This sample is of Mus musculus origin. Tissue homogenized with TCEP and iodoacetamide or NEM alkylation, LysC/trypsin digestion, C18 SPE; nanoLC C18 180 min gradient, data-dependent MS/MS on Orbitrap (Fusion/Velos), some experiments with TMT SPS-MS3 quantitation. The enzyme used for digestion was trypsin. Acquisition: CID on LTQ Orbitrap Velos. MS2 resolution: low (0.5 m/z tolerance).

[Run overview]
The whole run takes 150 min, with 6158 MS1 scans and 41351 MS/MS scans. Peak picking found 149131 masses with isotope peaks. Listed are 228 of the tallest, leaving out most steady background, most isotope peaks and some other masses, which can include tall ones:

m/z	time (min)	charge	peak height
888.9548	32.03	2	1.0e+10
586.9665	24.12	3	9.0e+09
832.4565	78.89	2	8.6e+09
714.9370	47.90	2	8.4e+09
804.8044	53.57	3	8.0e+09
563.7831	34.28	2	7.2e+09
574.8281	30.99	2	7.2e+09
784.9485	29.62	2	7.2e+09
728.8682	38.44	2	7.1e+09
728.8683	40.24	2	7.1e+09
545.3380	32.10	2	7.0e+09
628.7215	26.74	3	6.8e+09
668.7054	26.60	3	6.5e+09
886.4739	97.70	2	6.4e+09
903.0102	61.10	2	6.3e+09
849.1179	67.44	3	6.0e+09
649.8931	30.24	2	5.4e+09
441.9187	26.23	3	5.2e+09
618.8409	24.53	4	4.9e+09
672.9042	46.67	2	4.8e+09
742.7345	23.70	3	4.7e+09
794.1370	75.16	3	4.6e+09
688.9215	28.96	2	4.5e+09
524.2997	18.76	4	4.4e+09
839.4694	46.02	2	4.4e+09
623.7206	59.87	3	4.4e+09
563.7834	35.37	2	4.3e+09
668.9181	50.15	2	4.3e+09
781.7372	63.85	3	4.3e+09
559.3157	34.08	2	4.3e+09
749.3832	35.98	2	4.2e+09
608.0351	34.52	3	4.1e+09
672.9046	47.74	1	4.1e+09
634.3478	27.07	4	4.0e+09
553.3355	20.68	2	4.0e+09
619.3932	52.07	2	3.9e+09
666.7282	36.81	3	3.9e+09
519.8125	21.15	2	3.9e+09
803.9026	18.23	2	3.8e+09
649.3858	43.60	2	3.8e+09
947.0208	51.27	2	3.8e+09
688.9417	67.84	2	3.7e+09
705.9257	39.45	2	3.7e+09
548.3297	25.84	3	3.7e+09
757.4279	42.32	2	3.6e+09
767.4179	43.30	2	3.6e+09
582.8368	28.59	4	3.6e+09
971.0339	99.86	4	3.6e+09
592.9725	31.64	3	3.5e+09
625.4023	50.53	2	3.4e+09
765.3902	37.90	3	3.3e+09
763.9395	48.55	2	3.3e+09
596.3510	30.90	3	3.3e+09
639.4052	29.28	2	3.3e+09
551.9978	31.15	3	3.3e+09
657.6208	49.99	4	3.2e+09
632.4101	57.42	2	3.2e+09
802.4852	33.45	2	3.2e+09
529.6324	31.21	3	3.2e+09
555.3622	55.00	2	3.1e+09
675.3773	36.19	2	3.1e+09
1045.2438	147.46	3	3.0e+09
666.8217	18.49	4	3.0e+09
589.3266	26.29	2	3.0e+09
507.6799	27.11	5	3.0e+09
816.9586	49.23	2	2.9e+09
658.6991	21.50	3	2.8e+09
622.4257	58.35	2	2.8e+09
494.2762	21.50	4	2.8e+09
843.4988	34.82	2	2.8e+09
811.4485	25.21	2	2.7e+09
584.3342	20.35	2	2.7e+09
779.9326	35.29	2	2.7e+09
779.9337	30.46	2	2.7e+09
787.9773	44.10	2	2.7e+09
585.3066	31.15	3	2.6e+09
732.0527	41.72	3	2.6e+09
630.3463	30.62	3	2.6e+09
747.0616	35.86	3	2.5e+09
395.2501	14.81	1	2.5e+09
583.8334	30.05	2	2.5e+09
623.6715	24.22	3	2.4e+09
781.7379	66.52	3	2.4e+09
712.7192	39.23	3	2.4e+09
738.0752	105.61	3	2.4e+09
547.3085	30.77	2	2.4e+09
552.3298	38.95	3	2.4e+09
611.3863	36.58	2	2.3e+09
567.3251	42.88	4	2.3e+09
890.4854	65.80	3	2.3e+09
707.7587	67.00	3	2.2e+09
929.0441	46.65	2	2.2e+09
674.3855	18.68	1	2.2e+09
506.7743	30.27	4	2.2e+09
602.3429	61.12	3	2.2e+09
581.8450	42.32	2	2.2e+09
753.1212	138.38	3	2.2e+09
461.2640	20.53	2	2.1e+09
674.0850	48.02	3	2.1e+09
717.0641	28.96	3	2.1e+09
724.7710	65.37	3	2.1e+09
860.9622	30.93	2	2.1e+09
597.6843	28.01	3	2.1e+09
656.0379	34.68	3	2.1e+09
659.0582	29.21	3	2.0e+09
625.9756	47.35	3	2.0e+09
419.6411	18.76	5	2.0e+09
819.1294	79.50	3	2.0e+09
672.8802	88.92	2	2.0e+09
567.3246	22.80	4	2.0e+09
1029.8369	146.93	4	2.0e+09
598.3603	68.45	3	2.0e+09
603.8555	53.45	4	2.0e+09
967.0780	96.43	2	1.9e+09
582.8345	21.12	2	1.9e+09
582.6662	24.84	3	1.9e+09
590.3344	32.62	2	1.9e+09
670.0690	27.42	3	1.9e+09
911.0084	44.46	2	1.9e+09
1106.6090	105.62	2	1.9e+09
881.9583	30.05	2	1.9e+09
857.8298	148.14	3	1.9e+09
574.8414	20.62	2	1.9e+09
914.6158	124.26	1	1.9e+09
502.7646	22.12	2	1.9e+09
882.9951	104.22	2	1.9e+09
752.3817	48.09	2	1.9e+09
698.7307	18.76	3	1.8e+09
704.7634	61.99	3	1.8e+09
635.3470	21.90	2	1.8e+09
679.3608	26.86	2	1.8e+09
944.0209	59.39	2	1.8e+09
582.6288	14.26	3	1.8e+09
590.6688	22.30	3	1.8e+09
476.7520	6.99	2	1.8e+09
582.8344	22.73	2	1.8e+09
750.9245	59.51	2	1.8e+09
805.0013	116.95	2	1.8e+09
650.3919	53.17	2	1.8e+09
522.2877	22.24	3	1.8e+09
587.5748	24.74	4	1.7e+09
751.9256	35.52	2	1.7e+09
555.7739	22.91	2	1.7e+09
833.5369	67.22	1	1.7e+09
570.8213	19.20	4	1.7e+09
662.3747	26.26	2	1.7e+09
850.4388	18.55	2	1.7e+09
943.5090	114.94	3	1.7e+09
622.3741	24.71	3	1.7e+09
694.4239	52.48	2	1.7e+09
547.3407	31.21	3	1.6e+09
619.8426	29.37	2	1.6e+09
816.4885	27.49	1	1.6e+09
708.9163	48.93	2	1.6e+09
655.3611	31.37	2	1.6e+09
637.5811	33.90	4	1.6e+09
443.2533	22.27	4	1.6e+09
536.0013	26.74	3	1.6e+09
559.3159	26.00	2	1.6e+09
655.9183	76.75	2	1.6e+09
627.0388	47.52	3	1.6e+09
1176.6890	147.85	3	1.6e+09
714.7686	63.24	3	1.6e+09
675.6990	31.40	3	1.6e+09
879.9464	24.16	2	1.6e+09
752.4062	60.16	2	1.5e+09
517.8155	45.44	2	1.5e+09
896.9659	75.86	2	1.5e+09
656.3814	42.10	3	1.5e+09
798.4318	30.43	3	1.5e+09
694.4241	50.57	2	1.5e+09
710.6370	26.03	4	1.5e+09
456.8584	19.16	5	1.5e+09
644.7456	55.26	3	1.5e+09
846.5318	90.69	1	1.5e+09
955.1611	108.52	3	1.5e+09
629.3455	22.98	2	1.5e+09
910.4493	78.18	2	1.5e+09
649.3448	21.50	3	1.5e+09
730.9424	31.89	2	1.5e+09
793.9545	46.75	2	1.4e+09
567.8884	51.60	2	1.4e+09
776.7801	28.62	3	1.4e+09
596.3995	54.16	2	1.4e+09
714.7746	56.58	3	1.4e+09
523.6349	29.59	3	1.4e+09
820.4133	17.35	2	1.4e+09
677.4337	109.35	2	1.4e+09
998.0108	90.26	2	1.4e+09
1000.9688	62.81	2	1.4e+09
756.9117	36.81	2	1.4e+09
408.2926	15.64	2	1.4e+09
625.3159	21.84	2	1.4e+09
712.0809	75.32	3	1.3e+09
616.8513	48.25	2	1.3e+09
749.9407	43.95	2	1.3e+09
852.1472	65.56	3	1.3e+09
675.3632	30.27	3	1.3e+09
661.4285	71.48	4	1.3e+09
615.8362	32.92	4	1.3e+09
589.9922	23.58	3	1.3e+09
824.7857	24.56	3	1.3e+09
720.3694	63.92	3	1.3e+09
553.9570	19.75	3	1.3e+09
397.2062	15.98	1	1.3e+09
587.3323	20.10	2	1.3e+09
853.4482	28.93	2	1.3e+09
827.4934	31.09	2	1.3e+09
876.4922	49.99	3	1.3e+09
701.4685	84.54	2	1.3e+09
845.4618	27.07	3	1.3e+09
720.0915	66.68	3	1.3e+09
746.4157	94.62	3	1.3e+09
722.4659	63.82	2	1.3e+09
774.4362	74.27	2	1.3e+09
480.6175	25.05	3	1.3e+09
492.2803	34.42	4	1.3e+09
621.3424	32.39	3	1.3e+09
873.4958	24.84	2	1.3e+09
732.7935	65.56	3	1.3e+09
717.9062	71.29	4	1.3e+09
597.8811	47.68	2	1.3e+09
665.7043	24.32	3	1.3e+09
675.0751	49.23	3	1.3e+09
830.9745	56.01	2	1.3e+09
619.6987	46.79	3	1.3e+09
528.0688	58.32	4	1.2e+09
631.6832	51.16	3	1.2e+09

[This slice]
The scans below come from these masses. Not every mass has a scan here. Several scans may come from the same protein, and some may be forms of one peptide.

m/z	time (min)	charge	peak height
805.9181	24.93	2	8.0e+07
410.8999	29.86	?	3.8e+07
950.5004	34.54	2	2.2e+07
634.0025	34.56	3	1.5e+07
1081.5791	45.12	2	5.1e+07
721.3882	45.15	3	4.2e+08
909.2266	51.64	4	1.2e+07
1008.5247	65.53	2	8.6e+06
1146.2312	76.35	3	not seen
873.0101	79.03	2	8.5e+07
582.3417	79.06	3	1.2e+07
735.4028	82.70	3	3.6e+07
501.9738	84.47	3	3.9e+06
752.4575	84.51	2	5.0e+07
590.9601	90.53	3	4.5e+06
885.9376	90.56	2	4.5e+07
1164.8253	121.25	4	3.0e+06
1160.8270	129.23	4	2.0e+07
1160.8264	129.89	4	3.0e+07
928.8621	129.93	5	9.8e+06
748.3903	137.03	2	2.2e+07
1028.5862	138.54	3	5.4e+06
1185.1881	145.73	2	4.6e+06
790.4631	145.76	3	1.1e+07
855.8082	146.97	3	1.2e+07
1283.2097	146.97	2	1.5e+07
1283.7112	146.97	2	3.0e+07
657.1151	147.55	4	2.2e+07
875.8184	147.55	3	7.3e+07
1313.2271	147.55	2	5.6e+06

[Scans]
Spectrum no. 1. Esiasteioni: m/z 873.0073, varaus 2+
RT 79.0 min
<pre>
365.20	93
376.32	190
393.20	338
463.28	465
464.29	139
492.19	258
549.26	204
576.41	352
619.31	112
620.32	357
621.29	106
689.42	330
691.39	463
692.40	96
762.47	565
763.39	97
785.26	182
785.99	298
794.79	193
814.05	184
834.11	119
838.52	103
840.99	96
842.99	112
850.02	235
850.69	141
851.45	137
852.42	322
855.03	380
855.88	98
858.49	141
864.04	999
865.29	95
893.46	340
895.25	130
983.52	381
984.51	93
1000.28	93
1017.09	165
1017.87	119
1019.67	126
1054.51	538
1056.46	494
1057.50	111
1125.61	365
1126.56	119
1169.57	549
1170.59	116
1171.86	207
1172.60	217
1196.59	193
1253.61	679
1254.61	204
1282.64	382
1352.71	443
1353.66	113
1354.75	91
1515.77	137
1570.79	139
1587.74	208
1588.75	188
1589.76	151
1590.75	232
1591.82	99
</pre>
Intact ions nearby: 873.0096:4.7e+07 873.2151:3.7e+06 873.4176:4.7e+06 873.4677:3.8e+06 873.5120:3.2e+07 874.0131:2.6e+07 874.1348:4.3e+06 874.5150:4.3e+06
Labelled peaks: 376.32 = y1 +K[+229.1629], 463.28 = y2 +S, 576.41 = y3 +I, 689.42 = y4 +L, 852.42 = y5 +Y, 983.52 = y6 +M, 1054.51 = y7 +A, 1125.61 = y8 +A, 1196.59 = y9 +A, 1253.61 = y10 +G, 1352.71 = y11 +V, 393.20 = b1 +[+229.1629]-Y, 492.19 = b2 +V, 549.26 = b3 +G, 620.32 = b4 +A, 691.39 = b5 +A, 762.47 = b6 +A, 893.46 = b7 +M, 1056.46 = b8 +Y, 1169.57 = b9 +L, 1282.64 = b10 +I, 365.20 = a1, 864.04 = parent-H2O++, 621.29 = b4 iso1, 692.40 = b5 iso1, 763.39 = b6 iso1, 984.51 = y6 iso1, 1057.50 = b8 iso1, 1126.56 = y8 iso1, 1170.59 = b9 iso1, 1254.61 = y10 iso1, 1353.66 = y11 iso1
Sequence: [+229.1629]-YVGAAAMYLISK[+229.1629] (confidence 99%)
From: Prostaglandin E synthase 2 (Ptges2, Q8BWM0)

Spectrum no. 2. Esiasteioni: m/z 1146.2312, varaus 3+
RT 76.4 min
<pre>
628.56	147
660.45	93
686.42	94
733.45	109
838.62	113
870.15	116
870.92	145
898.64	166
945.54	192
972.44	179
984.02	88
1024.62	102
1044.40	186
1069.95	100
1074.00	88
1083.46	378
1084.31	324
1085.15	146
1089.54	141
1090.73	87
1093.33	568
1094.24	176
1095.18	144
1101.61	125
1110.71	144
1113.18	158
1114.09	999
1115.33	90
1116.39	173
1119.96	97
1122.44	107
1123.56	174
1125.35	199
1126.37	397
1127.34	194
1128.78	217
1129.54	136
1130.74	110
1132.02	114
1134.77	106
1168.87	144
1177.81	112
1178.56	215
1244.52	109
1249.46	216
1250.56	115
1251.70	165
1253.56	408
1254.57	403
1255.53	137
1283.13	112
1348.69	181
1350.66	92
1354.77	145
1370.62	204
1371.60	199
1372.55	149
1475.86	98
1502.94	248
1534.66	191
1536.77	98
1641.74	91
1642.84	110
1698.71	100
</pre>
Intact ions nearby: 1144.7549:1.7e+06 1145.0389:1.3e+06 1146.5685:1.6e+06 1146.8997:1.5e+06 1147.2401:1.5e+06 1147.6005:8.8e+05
Labelled peaks: no ion series assigned
Sequence: none found

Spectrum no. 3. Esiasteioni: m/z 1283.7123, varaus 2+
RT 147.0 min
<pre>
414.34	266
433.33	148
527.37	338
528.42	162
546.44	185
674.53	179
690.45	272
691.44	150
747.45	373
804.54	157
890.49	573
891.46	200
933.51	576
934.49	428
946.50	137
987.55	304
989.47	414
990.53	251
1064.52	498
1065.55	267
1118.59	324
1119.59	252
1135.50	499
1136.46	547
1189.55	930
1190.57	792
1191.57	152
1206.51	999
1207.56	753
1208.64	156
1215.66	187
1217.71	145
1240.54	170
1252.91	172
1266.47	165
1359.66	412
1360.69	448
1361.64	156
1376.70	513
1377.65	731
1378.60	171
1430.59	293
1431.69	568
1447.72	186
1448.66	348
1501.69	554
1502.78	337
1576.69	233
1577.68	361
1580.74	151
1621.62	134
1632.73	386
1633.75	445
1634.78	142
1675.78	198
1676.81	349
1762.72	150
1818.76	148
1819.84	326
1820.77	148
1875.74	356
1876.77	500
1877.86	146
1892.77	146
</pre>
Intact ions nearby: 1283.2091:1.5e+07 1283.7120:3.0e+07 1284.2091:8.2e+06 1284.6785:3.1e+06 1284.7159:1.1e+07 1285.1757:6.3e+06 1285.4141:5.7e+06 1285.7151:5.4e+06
Labelled peaks: 433.33 = y2 +GK[+229.1629], 546.44 = y3 +L, 674.53 = y4 +Q, 890.49 = y6 +SE, 989.47 = y7 +V, 1118.59 = y8 +E, 1189.55 = y9 +A, 1359.66 = y11 +AV, 1430.59 = y12 +A, 1501.69 = y13 +A, 1632.73 = y14 +M, 1818.76 = y16 +GE, 1875.74 = y17 +G, 414.34 = b2 +[+229.1629]-AL, 527.37 = b3 +I, 690.45 = b4 +Y, 747.45 = b5 +G, 804.54 = b6 +G, 933.51 = b7 +E, 1064.52 = b8 +M, 1135.50 = b9 +A, 1206.51 = b10 +A, 1376.70 = b12 +AV, 1447.72 = b13 +A, 1576.69 = b14 +E, 1675.78 = b15 +V, 1762.72 = b16 +S, 691.44 = b4 iso1, 891.46 = y6 iso1, 934.49 = b7 iso1, 990.53 = y7 iso1, 1065.55 = b8 iso1, 1119.59 = y8 iso1, 1190.57 = y9 iso1, 1207.56 = b10 iso1, 1502.78 = y13 iso1, 1633.75 = y14 iso1, 1876.77 = y17 iso1
Sequence: [+229.1629]-ALIYGGEMAAAVAEVSEQLGK[+229.1629] with an M+1 precursor (confidence 99%)
From: Long-chain fatty acid transport protein 1 (Slc27a1, Q60714)

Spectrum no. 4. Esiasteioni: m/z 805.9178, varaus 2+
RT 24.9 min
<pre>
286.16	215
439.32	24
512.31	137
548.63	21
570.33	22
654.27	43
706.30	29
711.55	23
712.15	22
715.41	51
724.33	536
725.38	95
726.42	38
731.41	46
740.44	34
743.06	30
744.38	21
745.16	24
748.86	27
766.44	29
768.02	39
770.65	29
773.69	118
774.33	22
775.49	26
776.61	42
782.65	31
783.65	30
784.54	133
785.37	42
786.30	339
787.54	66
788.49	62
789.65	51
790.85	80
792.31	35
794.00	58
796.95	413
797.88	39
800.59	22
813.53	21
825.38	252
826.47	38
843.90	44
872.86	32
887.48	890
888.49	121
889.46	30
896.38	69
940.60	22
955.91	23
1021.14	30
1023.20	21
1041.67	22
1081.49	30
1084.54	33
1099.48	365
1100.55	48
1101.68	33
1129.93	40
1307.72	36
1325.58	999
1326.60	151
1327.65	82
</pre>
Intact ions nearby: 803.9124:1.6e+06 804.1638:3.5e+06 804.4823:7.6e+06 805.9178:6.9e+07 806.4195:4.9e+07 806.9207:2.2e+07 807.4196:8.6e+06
Labelled peaks: 286.16 = y3 +PGL, 512.31 = y5 +PE, 724.33 = y7 +PD, 825.38 = y8 +T, 896.38 = y9 +A, 715.41 = b5, 786.30 = b6 +A, 887.48 = b7 +T, 1099.48 = b9 +PD, 1325.58 = b11 +PE, 706.30 = y7-H2O, 570.33 = b4-NH3, 1081.49 = b9-H2O, 1307.72 = b11-H2O, 796.95 = parent-H2O++, 725.38 = y7 iso1, 826.47 = y8 iso1, 888.49 = b7 iso1, 1100.55 = b9 iso1, 1326.60 = b11 iso1
Sequence: [+229.1629]-ASQAQATPDPEPGL (confidence 90%)
From: Golgi reassembly-stacking protein 1 (Gorasp1, Q91X51)

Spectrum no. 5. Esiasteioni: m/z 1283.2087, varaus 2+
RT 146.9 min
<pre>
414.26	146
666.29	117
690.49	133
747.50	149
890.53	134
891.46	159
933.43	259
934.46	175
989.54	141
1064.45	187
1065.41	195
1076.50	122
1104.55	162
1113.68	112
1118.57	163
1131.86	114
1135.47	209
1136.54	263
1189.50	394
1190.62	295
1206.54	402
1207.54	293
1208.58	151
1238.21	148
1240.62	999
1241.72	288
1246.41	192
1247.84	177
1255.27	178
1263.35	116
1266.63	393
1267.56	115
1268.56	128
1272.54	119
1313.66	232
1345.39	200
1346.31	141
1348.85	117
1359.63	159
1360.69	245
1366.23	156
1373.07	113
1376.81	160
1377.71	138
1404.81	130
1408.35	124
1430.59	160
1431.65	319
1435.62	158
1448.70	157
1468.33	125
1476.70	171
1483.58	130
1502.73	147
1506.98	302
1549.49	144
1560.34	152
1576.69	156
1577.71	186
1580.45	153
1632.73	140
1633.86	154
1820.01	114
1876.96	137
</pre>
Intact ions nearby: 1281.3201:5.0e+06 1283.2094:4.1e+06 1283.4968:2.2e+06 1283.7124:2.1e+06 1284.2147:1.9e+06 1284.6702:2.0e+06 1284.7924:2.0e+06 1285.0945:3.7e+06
Labelled peaks: 890.53 = y6, 989.54 = y7 +V, 1118.57 = y8 +E, 1189.50 = y9 +A, 1359.63 = y11 +AV, 1430.59 = y12 +A, 1632.73 = y14 +MA, 1076.50 = y19++, 414.26 = b2 +[+229.1629]-AL, 690.49 = b4 +IY, 747.50 = b5 +G, 933.43 = b7 +GE, 1064.45 = b8 +M, 1135.47 = b9 +A, 1206.54 = b10 +A, 1576.69 = b14, 934.46 = b7 iso1, 1190.62 = y9 iso1, 1207.54 = b10 iso1, 1577.71 = b14 iso1, 1633.86 = y14 iso1
Sequence: [+229.1629]-ALIYGGEMAAAVAEVSEQLGK[+229.1629] (confidence 99%)
From: Long-chain fatty acid transport protein 1 (Slc27a1, Q60714)

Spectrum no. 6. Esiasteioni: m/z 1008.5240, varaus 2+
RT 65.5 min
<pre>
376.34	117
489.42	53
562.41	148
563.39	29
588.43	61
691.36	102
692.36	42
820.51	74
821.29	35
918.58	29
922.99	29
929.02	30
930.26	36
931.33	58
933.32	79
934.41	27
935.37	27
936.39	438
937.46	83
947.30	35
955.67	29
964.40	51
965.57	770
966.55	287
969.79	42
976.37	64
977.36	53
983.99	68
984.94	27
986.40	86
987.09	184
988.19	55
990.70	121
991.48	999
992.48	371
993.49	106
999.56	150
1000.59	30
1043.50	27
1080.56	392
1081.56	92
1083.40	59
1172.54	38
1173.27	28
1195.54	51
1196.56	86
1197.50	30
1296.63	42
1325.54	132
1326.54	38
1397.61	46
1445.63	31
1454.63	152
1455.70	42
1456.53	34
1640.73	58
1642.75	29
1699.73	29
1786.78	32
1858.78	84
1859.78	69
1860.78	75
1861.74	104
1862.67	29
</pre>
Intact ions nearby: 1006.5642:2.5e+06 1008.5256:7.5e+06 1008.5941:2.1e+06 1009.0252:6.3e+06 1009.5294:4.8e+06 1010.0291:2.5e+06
Labelled peaks: 376.34 = y1 +K[+229.1629], 562.41 = y2 +W, 691.36 = y3 +E, 820.51 = y4 +E, 1080.56 = y6 +FL, 1195.54 = y7 +D, 1296.63 = y8 +T, 1397.61 = y9 +T, 1642.75 = y12 +GST, 1699.73 = y13 +G, 936.39 = b8, 1083.40 = b9 +F, 1196.56 = b10 +L, 1325.54 = b11 +E, 1454.63 = b12 +E, 1640.73 = b13 +W, 999.56 = parent-H2O++, 563.39 = y2 iso1, 937.46 = b8 iso1, 1081.56 = y6 iso1, 1197.50 = b10 iso1, 1326.54 = b11 iso1, 1455.70 = b12 iso1
Sequence: [+229.1629]-SGGSTTTDFLEEWK[+229.1629] (confidence 99%)
From: PRKC apoptosis WT1 regulator protein (Pawr, Q925B0)

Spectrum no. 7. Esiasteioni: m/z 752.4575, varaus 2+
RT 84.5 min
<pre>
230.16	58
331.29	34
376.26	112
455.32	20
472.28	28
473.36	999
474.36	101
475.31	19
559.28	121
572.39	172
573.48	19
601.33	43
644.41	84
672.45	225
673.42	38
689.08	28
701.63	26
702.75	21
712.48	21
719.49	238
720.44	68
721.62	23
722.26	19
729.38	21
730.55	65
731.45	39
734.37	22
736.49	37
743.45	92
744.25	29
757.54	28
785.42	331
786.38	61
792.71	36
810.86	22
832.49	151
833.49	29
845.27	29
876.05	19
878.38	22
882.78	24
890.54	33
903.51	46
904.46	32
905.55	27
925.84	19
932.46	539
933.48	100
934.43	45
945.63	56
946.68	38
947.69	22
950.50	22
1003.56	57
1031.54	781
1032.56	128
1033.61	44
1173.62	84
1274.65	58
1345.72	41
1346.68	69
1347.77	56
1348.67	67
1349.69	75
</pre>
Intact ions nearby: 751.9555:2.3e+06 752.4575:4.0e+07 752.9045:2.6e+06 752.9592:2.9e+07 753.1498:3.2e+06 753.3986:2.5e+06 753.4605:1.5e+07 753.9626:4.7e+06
Labelled peaks: 376.26 = y1 +K[+229.1629], 473.36 = y2 +P, 572.39 = y3 +V, 719.49 = y4 +F, 832.49 = y5 +L, 945.63 = y6 +I, 1173.62 = y7 +C[+125.0477], 331.29 = b1 +[+229.1629]-T, 559.28 = b2 +C[+125.0477], 672.45 = b3 +I, 785.42 = b4 +L, 932.46 = b5 +F, 1031.54 = b6 +V, 455.32 = y2-H2O, 644.41 = a3, 1003.56 = a6, 743.45 = parent-H2O++, 474.36 = y2 iso1, 573.48 = y3 iso1, 673.42 = b3 iso1, 720.44 = y4 iso1, 786.38 = b4 iso1, 833.49 = y5 iso1, 933.48 = b5 iso1, 946.68 = y6 iso1, 1032.56 = b6 iso1
Sequence: [+229.1629]-TC[+125.0477]ILFVPK[+229.1629] (confidence 99%)
From: E3 ubiquitin-protein ligase DTX3L (Dtx3l, Q3UIR3)

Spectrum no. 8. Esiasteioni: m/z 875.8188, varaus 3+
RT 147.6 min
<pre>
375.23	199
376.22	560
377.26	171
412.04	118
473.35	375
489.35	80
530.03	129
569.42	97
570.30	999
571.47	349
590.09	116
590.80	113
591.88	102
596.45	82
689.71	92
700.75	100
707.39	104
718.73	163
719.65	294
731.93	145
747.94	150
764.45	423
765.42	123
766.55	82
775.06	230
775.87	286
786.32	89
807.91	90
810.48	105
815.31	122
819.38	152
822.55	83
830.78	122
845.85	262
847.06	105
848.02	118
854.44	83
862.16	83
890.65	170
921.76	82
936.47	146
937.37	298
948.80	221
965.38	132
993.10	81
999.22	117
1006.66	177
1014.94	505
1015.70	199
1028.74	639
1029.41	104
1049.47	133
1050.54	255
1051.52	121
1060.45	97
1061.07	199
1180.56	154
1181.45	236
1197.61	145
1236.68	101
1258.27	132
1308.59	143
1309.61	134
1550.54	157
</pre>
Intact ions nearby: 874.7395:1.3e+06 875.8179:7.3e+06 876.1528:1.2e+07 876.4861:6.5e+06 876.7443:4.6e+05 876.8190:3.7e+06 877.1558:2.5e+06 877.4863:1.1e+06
Labelled peaks: 376.22 = y1 +K[+229.1629], 473.35 = y2 +P, 570.30 = y3 +P, 707.39 = y4 +H, 764.45 = y5 +G, 1061.07 = y17++, 936.47 = b6, 1049.47 = b7 +L, 1180.56 = b8 +M, 1308.59 = b9 +Q, 775.87 = b11++ +QL, 1028.74 = b16++, 489.35 = b2-NH3, 571.47 = y3 iso1, 765.42 = y5 iso1, 1309.61 = b9 iso1
Sequence: [+229.1629]-FEAMLDLMQQLQALGHPPK[+229.1629] (confidence 99%)
From: Peroxisomal biogenesis factor 19 (Pex19, Q8VCI5)

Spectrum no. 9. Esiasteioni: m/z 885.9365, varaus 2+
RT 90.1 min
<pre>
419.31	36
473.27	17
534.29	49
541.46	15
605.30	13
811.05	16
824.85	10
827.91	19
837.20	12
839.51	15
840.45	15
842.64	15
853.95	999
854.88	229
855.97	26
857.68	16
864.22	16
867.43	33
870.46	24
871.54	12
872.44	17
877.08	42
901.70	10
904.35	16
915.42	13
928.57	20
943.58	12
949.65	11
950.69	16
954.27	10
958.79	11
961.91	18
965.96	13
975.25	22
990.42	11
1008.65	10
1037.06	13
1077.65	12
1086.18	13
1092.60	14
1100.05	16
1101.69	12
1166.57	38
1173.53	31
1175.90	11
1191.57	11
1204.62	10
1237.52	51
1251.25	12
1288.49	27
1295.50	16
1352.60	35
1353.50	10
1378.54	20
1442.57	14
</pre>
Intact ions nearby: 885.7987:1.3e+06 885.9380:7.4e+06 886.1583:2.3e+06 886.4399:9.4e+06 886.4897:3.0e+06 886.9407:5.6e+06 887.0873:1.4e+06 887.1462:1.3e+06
Labelled peaks: 419.31 = y3 +LMR, 534.29 = y4 +D, 867.43 = y7 +AFD, 1166.57 = y10 +GLE, 1237.52 = b9, 1352.60 = b10 +D, 877.08 = parent-H2O++, 1353.50 = b10 iso1
Sequence: [+229.1629]-VM[+15.9949]EGLEAFDDLMR (confidence 90%)
From: Prostaglandin E synthase 2 (Ptges2, Q8BWM0)

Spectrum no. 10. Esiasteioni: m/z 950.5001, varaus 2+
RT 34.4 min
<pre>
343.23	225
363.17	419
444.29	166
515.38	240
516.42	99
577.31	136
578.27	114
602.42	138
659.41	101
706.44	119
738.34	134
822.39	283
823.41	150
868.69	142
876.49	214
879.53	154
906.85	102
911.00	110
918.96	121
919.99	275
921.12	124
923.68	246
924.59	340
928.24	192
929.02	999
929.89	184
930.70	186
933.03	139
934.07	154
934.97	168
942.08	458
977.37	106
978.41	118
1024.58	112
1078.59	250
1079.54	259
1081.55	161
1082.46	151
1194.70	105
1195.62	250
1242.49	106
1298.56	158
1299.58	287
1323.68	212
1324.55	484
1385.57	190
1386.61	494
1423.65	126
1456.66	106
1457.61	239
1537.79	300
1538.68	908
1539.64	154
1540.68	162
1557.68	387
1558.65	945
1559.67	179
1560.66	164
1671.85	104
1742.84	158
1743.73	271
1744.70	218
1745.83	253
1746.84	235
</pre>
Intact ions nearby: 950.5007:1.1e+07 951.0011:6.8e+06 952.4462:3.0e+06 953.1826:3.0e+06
Labelled peaks: 363.17 = y3 +STR, 577.31 = y5 +VD, 706.44 = y6 +E, 876.49 = y8 +GI, 977.37 = y9 +T, 1078.59 = y10 +T, 1298.56 = y12 +GY, 1385.57 = y13 +S, 1456.66 = y14 +A, 1557.68 = y15 +T, 343.23 = b1 +[+229.1629]-I, 444.29 = b2 +T, 515.38 = b3 +A, 602.42 = b4 +S, 659.41 = b5 +G, 822.39 = b6 +Y, 923.68 = b7 +T, 1024.58 = b8 +T, 1081.55 = b9 +G, 1194.70 = b10 +I, 1323.68 = b11 +E, 1537.79 = b13 +VD, 1540.68 = y15-NH3, 516.42 = b3 iso1, 823.41 = b6 iso1
Sequence: [+229.1629]-ITASGYTTGIEVDSTR (confidence 99%)
From: E3 ubiquitin-protein ligase DTX3L (Dtx3l, Q3UIR3)

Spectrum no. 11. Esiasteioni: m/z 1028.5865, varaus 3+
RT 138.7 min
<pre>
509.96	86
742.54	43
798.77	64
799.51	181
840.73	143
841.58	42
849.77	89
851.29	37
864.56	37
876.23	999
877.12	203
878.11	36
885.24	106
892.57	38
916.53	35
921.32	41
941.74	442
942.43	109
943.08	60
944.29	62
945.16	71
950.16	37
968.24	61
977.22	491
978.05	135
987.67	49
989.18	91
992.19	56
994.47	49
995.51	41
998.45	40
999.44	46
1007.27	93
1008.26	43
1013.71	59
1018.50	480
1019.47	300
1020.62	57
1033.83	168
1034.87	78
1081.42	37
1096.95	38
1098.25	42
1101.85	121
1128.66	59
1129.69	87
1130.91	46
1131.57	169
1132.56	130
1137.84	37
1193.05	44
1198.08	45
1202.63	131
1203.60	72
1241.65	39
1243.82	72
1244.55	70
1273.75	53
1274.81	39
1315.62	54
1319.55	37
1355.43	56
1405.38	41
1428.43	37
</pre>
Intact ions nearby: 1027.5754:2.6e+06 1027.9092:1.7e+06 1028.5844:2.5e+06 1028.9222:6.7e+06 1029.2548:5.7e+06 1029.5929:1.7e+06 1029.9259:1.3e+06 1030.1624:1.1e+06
Labelled peaks: 864.56 = y6, 1018.50 = y8 +PG, 509.96 = y8++, 1131.57 = y9 +L, 1202.63 = y10 +A, 1315.62 = y11 +L, 916.53 = b7, 1128.66 = b9 +LV, 849.77 = b14++, 885.24 = b15++ +A, 941.74 = b16++ +L, 977.22 = b17++ +A, 1033.83 = b18++ +L, 840.73 = b14-H2O++, 876.23 = b15-H2O++, 1101.85 = b20-H2O++, 1019.47 = y8 iso1, 1132.56 = y9 iso1, 1203.60 = y10 iso1
Sequence: [+229.1629]-VGSNDLTLVNLQLTALALPGAENSSK[+229.1629] (confidence 90%)
From: Endonuclease/exonuclease/phosphatase family domain-containing protein 1 (Eepd1, Q3TGW2)

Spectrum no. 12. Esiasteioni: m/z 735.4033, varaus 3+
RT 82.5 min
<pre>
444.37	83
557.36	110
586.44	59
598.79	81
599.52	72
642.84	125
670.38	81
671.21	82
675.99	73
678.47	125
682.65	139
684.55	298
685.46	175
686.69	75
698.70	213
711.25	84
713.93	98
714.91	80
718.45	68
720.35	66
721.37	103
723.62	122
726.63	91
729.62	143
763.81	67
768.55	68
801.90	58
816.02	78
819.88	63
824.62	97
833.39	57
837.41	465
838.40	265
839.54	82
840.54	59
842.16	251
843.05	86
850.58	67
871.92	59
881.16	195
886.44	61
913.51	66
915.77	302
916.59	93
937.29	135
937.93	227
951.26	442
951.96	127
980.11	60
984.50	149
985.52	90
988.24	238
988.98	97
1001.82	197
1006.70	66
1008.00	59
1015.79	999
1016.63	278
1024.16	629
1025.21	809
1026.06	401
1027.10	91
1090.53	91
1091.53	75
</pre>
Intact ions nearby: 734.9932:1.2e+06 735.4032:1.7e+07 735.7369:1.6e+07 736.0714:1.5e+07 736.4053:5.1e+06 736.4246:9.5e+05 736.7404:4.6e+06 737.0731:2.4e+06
Labelled peaks: 837.41 = y7, 824.62 = y13++, 881.16 = y14++ +L, 937.93 = y15++ +I, 444.37 = b2 +[+229.1629]-TI, 557.36 = b3 +L, 913.51 = b5 +QC[+125.0477], 984.50 = b6 +A, 684.55 = b9++ +LNR, 768.55 = b11++ +PA, 842.16 = b12++ +F, 915.77 = b13++ +F, 951.26 = b14++ +A, 1015.79 = b15++ +E, 729.62 = parent-H2O+++, 838.40 = y7 iso1, 985.52 = b6 iso1
Sequence: [+229.1629]-TILQC[+125.0477]ALNRPAFFAER (confidence 99%)
From: Annexin A7 (Anxa7, Q07076)

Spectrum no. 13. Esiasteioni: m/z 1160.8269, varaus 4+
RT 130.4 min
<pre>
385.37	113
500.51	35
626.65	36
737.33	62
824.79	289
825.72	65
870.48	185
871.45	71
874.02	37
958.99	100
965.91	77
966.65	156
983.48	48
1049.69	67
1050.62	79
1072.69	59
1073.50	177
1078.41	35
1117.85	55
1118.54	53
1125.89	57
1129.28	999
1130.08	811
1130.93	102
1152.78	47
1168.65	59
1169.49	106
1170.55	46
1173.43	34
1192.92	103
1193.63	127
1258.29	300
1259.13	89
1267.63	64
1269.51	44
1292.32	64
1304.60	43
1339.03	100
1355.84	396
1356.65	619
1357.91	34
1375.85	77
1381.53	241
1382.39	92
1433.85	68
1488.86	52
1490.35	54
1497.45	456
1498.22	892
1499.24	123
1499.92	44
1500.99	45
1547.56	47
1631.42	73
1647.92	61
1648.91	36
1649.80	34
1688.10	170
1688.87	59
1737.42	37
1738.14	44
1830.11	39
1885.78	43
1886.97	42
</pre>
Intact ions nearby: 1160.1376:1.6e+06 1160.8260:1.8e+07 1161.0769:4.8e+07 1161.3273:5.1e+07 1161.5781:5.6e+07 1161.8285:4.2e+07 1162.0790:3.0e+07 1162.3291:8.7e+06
Labelled peaks: 385.37 = y3 +PLR, 870.48 = y7, 983.48 = y8 +I, 1168.65 = y10 +GQ, 1267.63 = y11 +V, 1647.92 = y15, 824.79 = y15++, 1192.92 = y21++, 1072.69 = b16++, 1129.28 = b17++ +I, 1355.84 = b20++ +PC[+125.0477]Q, 1497.45 = b23++ +PGE, 871.45 = y7 iso1, 1648.91 = y15 iso1
Sequence: [+229.1629]-VNEDTMEPLRDSEGLC[+125.0477]IPC[+125.0477]QPGEPGLLVGQINQQDPLR (confidence 90%)
From: Long-chain fatty acid transport protein 1 (Slc27a1, Q60714)

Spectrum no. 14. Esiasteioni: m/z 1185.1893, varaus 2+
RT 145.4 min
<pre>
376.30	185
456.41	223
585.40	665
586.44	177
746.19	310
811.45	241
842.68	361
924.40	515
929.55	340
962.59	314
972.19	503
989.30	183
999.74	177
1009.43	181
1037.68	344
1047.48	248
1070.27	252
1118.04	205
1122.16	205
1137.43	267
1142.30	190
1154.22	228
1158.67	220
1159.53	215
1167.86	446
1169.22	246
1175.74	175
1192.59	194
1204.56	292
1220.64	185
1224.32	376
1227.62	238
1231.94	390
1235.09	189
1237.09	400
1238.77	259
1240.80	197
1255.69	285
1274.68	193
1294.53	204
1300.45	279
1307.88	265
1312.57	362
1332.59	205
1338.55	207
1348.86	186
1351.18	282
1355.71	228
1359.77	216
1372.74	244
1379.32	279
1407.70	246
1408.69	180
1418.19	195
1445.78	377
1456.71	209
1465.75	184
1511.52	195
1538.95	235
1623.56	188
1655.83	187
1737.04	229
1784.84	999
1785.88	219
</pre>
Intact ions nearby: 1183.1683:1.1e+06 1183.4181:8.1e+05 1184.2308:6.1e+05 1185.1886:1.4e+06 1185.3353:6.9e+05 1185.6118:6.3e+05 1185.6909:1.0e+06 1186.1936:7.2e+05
Labelled peaks: 376.30 = y1 +K[+229.1629], 746.19 = y4 +IEQ, 962.59 = y6 +SE, 1204.56 = y8 +EI, 1332.59 = y9 +Q, 1445.78 = y10 +L, 1784.84 = y13 +PEL, 456.41 = b2 +[+229.1629]-LL, 585.40 = b3 +E, 811.45 = b5 +PE, 924.40 = b6 +L, 1037.68 = b7 +L, 1294.53 = b9 +QE, 1407.70 = b10 +I, 1737.04 = b13 +SEI, 586.44 = b3 iso1, 1408.69 = b10 iso1, 1785.88 = y13 iso1
Sequence: [+229.1629]-LLEPELLQEISEIEQK[+229.1629] (confidence 99%)
From: E3 ubiquitin-protein ligase DTX3L (Dtx3l, Q3UIR3)

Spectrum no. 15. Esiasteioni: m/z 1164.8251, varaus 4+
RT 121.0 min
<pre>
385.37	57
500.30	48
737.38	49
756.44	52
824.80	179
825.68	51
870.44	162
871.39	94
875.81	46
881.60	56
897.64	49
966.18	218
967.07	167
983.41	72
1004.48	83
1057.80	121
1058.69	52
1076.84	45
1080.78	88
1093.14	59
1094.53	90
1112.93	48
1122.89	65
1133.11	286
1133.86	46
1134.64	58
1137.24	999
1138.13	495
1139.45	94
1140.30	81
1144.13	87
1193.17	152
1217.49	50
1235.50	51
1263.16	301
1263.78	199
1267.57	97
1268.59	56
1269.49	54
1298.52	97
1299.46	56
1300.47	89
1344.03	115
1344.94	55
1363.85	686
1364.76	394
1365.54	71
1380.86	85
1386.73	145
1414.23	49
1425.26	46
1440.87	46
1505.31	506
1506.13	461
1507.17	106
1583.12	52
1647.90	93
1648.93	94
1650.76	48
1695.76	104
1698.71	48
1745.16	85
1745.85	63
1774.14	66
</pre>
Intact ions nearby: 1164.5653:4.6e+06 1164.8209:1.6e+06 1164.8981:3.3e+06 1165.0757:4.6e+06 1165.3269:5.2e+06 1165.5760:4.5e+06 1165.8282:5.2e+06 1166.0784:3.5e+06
Relative to scan 13, this peptide measures about 15.99 Da heavier. Shared peaks include that scan's y3, y7, y8, y11, y15 and y15++. Shifted by that mass, divided by the ion's charge: that scan's b16++ to 1080.78, b17++ to 1137.24, b20++ to 1363.85, b23++ to 1505.31.
Labelled peaks: 385.37 = y3 +PLR, 500.30 = y4 +D, 756.44 = y6 +QQ, 870.44 = y7 +N, 983.41 = y8 +I, 1267.57 = y11 +VGQ, 1380.86 = y12 +L, 1647.90 = y15 +PGL, 824.80 = y15++, 966.18 = y18++ +PGE, 1144.13 = y20++ +C[+125.0477]Q, 881.60 = b13++, 1080.78 = b16++ +GLC[+125.0477], 1137.24 = b17++ +I, 1363.85 = b20++ +PC[+125.0477]Q, 1440.87 = b22++ +PG, 1505.31 = b23++ +E, 1695.76 = b27++, 1745.16 = b28++ +V, 1094.53 = y9-NH3, 871.39 = y7 iso1, 1268.59 = y11 iso1, 1648.93 = y15 iso1
Sequence: [+229.1629]-VNEDTM[+15.9949]EPLRDSEGLC[+125.0477]IPC[+125.0477]QPGEPGLLVGQINQQDPLR (confidence 90%)
From: Long-chain fatty acid transport protein 1 (Slc27a1, Q60714)

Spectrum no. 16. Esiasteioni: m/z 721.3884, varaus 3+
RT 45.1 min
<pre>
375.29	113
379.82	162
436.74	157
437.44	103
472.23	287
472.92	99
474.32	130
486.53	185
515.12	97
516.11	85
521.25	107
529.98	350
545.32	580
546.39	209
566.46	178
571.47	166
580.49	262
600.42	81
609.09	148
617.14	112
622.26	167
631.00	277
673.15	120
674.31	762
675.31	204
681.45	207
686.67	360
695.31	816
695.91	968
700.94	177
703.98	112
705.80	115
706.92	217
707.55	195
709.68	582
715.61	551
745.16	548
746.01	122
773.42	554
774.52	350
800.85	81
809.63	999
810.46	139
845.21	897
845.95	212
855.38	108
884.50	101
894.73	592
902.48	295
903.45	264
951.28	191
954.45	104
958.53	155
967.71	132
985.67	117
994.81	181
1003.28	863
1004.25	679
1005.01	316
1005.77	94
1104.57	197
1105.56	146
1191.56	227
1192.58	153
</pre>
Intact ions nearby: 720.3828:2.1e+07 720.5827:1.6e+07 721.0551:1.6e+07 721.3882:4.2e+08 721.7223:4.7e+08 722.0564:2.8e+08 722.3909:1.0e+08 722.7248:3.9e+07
Labelled peaks: 375.29 = y3 +LSR, 474.32 = y4 +V, 545.32 = y5 +A, 674.31 = y6 +E, 773.42 = y7 +V, 902.48 = y8 +E, 1104.57 = y10 +TT, 1191.56 = y11 +S, 379.82 = b4++, 436.74 = b5++ +N, 529.98 = b7++ +VS, 580.49 = b8++ +T, 631.00 = b9++ +T, 695.31 = b10++ +E, 745.16 = b11++ +V, 809.63 = b12++ +E, 845.21 = b13++ +A, 894.73 = b14++ +V, 951.28 = b15++ +L, 994.81 = b16++ +S, 855.38 = b5-NH3, 954.45 = b6-NH3, 715.61 = parent-H2O+++, 546.39 = y5 iso1, 675.31 = y6 iso1, 774.52 = y7 iso1, 1105.56 = y10 iso1, 1192.58 = y11 iso1
Sequence: [+229.1629]-WRGENVSTTEVEAVLSR (confidence 99%)
From: Long-chain fatty acid transport protein 1 (Slc27a1, Q60714)

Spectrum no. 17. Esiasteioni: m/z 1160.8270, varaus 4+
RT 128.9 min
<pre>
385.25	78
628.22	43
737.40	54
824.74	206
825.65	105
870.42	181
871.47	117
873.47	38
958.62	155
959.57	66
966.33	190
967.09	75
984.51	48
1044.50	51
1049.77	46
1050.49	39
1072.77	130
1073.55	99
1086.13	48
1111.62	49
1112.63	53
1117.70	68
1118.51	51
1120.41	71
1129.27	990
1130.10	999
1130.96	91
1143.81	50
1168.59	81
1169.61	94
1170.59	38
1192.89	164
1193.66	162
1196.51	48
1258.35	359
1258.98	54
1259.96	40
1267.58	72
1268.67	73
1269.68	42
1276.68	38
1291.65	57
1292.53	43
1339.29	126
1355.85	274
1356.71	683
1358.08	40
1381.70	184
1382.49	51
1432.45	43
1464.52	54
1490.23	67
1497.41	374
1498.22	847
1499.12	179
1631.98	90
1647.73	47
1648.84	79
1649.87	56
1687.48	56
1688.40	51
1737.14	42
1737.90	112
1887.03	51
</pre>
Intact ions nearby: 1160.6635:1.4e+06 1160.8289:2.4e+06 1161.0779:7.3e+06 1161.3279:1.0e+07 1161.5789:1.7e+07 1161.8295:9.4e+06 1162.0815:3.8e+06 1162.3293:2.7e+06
Same precursor as scan 13, but 2 min earlier. The peaks in common include scan 13's b23++, y3, y7, y10, y11, y15, y15++ and y21++.
Labelled peaks: 385.25 = y3 +PLR, 628.22 = y5 +QD, 870.42 = y7 +NQ, 1111.62 = y9 +QI, 1168.59 = y10 +G, 1267.58 = y11 +V, 1647.73 = y15, 824.74 = y15++, 1192.89 = y21++, 1258.35 = b9, 873.47 = b13++, 958.62 = b15++ +GL, 1072.77 = b16++ +C[+125.0477], 1129.27 = b17++ +I, 1291.65 = b19++ +PC[+125.0477], 1355.85 = b20++ +Q, 1497.41 = b23++ +PGE, 1687.48 = b27++, 1737.14 = b28++ +V, 966.33 = y18++ or y8-NH3, 871.47 = y7 iso1
Sequence: [+229.1629]-VNEDTMEPLRDSEGLC[+125.0477]IPC[+125.0477]QPGEPGLLVGQINQQDPLR (confidence 90%)
From: Long-chain fatty acid transport protein 1 (Slc27a1, Q60714)

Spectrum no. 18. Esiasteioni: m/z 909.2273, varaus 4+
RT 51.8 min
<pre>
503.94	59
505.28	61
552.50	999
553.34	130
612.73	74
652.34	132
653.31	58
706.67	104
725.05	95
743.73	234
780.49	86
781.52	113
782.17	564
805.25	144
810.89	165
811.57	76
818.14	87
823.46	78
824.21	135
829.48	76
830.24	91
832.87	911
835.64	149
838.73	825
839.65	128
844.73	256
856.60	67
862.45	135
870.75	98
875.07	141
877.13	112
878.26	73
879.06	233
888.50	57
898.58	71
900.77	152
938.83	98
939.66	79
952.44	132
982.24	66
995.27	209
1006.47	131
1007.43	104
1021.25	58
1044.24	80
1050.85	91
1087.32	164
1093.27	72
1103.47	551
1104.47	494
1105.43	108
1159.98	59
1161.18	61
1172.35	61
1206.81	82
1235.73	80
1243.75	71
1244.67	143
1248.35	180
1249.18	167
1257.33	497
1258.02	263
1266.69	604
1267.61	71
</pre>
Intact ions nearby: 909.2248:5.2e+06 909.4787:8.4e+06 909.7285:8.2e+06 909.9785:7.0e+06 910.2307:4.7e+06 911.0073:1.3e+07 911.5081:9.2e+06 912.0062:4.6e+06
Labelled peaks: 505.28 = y2 +EK[+229.1629], 652.34 = y3 +F, 780.49 = y4 +Q, 1006.47 = y6 +PE, 503.94 = y6++, 1103.47 = y7 +P, 552.50 = y7++, 725.05 = b8++, 818.14 = b9++ +W, 938.83 = b11++ +LQ, 982.24 = b12++ +S, 1050.85 = b13++ +H, 743.73 = b14+++ +Q, 1172.35 = b15++ +D, 782.17 = b15+++, 810.89 = b16+++ +S, 844.73 = b17+++ +T, 877.13 = b18+++ +P, 952.44 = b20+++ +PE, 1257.33 = b17-H2O++, 1206.81 = y18++ or b16-H2O++, 653.31 = y3 iso1, 1007.43 = y6 iso1
Sequence: [+229.1629]-EITEK[+229.1629]YPEWLQSHQDSTPPEQFEK[+229.1629] (confidence 99%)
From: Peroxisomal biogenesis factor 19 (Pex19, Q8VCI5)

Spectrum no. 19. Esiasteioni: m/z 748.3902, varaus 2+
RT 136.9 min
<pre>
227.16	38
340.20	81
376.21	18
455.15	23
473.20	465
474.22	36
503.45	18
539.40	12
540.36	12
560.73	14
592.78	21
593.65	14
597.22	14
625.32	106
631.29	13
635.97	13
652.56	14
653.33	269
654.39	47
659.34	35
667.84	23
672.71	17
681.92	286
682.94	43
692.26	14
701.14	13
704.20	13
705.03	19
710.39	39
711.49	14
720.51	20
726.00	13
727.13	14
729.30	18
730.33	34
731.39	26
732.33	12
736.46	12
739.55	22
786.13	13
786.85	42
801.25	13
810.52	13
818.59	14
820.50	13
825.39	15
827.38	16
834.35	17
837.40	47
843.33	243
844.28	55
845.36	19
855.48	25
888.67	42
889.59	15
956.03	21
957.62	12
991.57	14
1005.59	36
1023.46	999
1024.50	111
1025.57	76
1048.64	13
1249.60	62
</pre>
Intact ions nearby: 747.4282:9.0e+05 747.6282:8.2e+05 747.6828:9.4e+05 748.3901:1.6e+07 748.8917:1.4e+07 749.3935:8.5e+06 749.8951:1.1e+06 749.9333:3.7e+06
Labelled peaks: 473.20 = y4, 659.34 = y5 +W, 843.33 = y7 +PS, 653.33 = b3 +[+229.1629]-FYI, 837.40 = b5 +PS, 1023.46 = b6 +W, 1249.60 = b8 +PE, 455.15 = y4-H2O, 1005.59 = b6-H2O, 625.32 = a3, 739.55 = parent-H2O++, 474.22 = y4 iso1, 654.39 = b3 iso1, 844.28 = y7 iso1, 1024.50 = b6 iso1
Sequence: [+229.1629]-FYIPSWPELD (confidence 99%)
From: DnaJ homolog subfamily C member 16 (Dnajc16, Q80TN4)

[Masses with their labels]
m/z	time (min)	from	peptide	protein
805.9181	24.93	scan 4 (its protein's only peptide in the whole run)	[+229.1629]-ASQAQATPDPEPGL	Gorasp1 (rests on one peptide)
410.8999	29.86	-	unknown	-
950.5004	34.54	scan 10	[+229.1629]-ITASGYTTGIEVDSTR	Dtx3l
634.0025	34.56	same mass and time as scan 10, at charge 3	[+229.1629]-ITASGYTTGIEVDSTR	Dtx3l
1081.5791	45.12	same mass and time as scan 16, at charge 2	[+229.1629]-WRGENVSTTEVEAVLSR	Slc27a1
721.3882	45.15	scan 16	[+229.1629]-WRGENVSTTEVEAVLSR	Slc27a1
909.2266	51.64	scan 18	[+229.1629]-EITEK[+229.1629]YPEWLQSHQDSTPPEQFEK[+229.1629]	Pex19
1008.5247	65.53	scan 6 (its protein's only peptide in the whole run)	[+229.1629]-SGGSTTTDFLEEWK[+229.1629]	Pawr (rests on one peptide)
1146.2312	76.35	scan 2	unknown	-
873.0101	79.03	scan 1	[+229.1629]-YVGAAAMYLISK[+229.1629]	Ptges2
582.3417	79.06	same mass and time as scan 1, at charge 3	[+229.1629]-YVGAAAMYLISK[+229.1629]	Ptges2
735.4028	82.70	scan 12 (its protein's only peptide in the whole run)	[+229.1629]-TILQC[+125.0477]ALNRPAFFAER	Anxa7 (rests on one peptide)
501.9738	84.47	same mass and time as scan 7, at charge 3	[+229.1629]-TC[+125.0477]ILFVPK[+229.1629]	Dtx3l
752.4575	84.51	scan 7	[+229.1629]-TC[+125.0477]ILFVPK[+229.1629]	Dtx3l
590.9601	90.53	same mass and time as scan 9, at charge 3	[+229.1629]-VM[+15.9949]EGLEAFDDLMR	Ptges2
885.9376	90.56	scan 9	[+229.1629]-VM[+15.9949]EGLEAFDDLMR	Ptges2
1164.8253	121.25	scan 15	[+229.1629]-VNEDTM[+15.9949]EPLRDSEGLC[+125.0477]IPC[+125.0477]QPGEPGLLVGQINQQDPLR	Slc27a1
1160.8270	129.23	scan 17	[+229.1629]-VNEDTMEPLRDSEGLC[+125.0477]IPC[+125.0477]QPGEPGLLVGQINQQDPLR	Slc27a1
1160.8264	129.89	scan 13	[+229.1629]-VNEDTMEPLRDSEGLC[+125.0477]IPC[+125.0477]QPGEPGLLVGQINQQDPLR	Slc27a1
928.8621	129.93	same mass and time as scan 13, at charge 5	[+229.1629]-VNEDTMEPLRDSEGLC[+125.0477]IPC[+125.0477]QPGEPGLLVGQINQQDPLR	Slc27a1
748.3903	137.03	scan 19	[+229.1629]-FYIPSWPELD	Dnajc16
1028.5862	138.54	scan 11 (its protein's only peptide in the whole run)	[+229.1629]-VGSNDLTLVNLQLTALALPGAENSSK[+229.1629]	Eepd1 (rests on one peptide)
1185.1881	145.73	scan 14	[+229.1629]-LLEPELLQEISEIEQK[+229.1629]	Dtx3l
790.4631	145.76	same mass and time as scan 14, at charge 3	[+229.1629]-LLEPELLQEISEIEQK[+229.1629]	Dtx3l
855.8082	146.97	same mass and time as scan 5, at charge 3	[+229.1629]-ALIYGGEMAAAVAEVSEQLGK[+229.1629]	Slc27a1
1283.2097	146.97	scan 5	[+229.1629]-ALIYGGEMAAAVAEVSEQLGK[+229.1629]	Slc27a1
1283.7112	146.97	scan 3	[+229.1629]-ALIYGGEMAAAVAEVSEQLGK[+229.1629] with an M+1 precursor	Slc27a1
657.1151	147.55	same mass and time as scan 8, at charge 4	[+229.1629]-FEAMLDLMQQLQALGHPPK[+229.1629]	Pex19
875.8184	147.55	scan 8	[+229.1629]-FEAMLDLMQQLQALGHPPK[+229.1629]	Pex19
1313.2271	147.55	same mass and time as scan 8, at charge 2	[+229.1629]-FEAMLDLMQQLQALGHPPK[+229.1629]	Pex19

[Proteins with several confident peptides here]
- Scans 1 and 9: 2 peptides of Prostaglandin E synthase 2 (Ptges2, Q8BWM0). These scans cover residues 279-290 and 342-354 of its 384 residues.
- Scans 3, 5, 13, 15, 16 and 17: 3 peptides of Long-chain fatty acid transport protein 1 (Slc27a1, Q60714). These scans cover residues 178-198, 424-461 and 514-530 of its 646 residues.
- Scans 7, 10 and 14: 3 peptides of E3 ubiquitin-protein ligase DTX3L (Dtx3l, Q3UIR3). These scans cover residues 373-388, 391-406 and 420-427 of its 748 residues.
- Scans 8 and 18: 2 peptides of Peroxisomal biogenesis factor 19 (Pex19, Q8VCI5). These scans cover residues 194-217 and 248-266 of its 299 residues.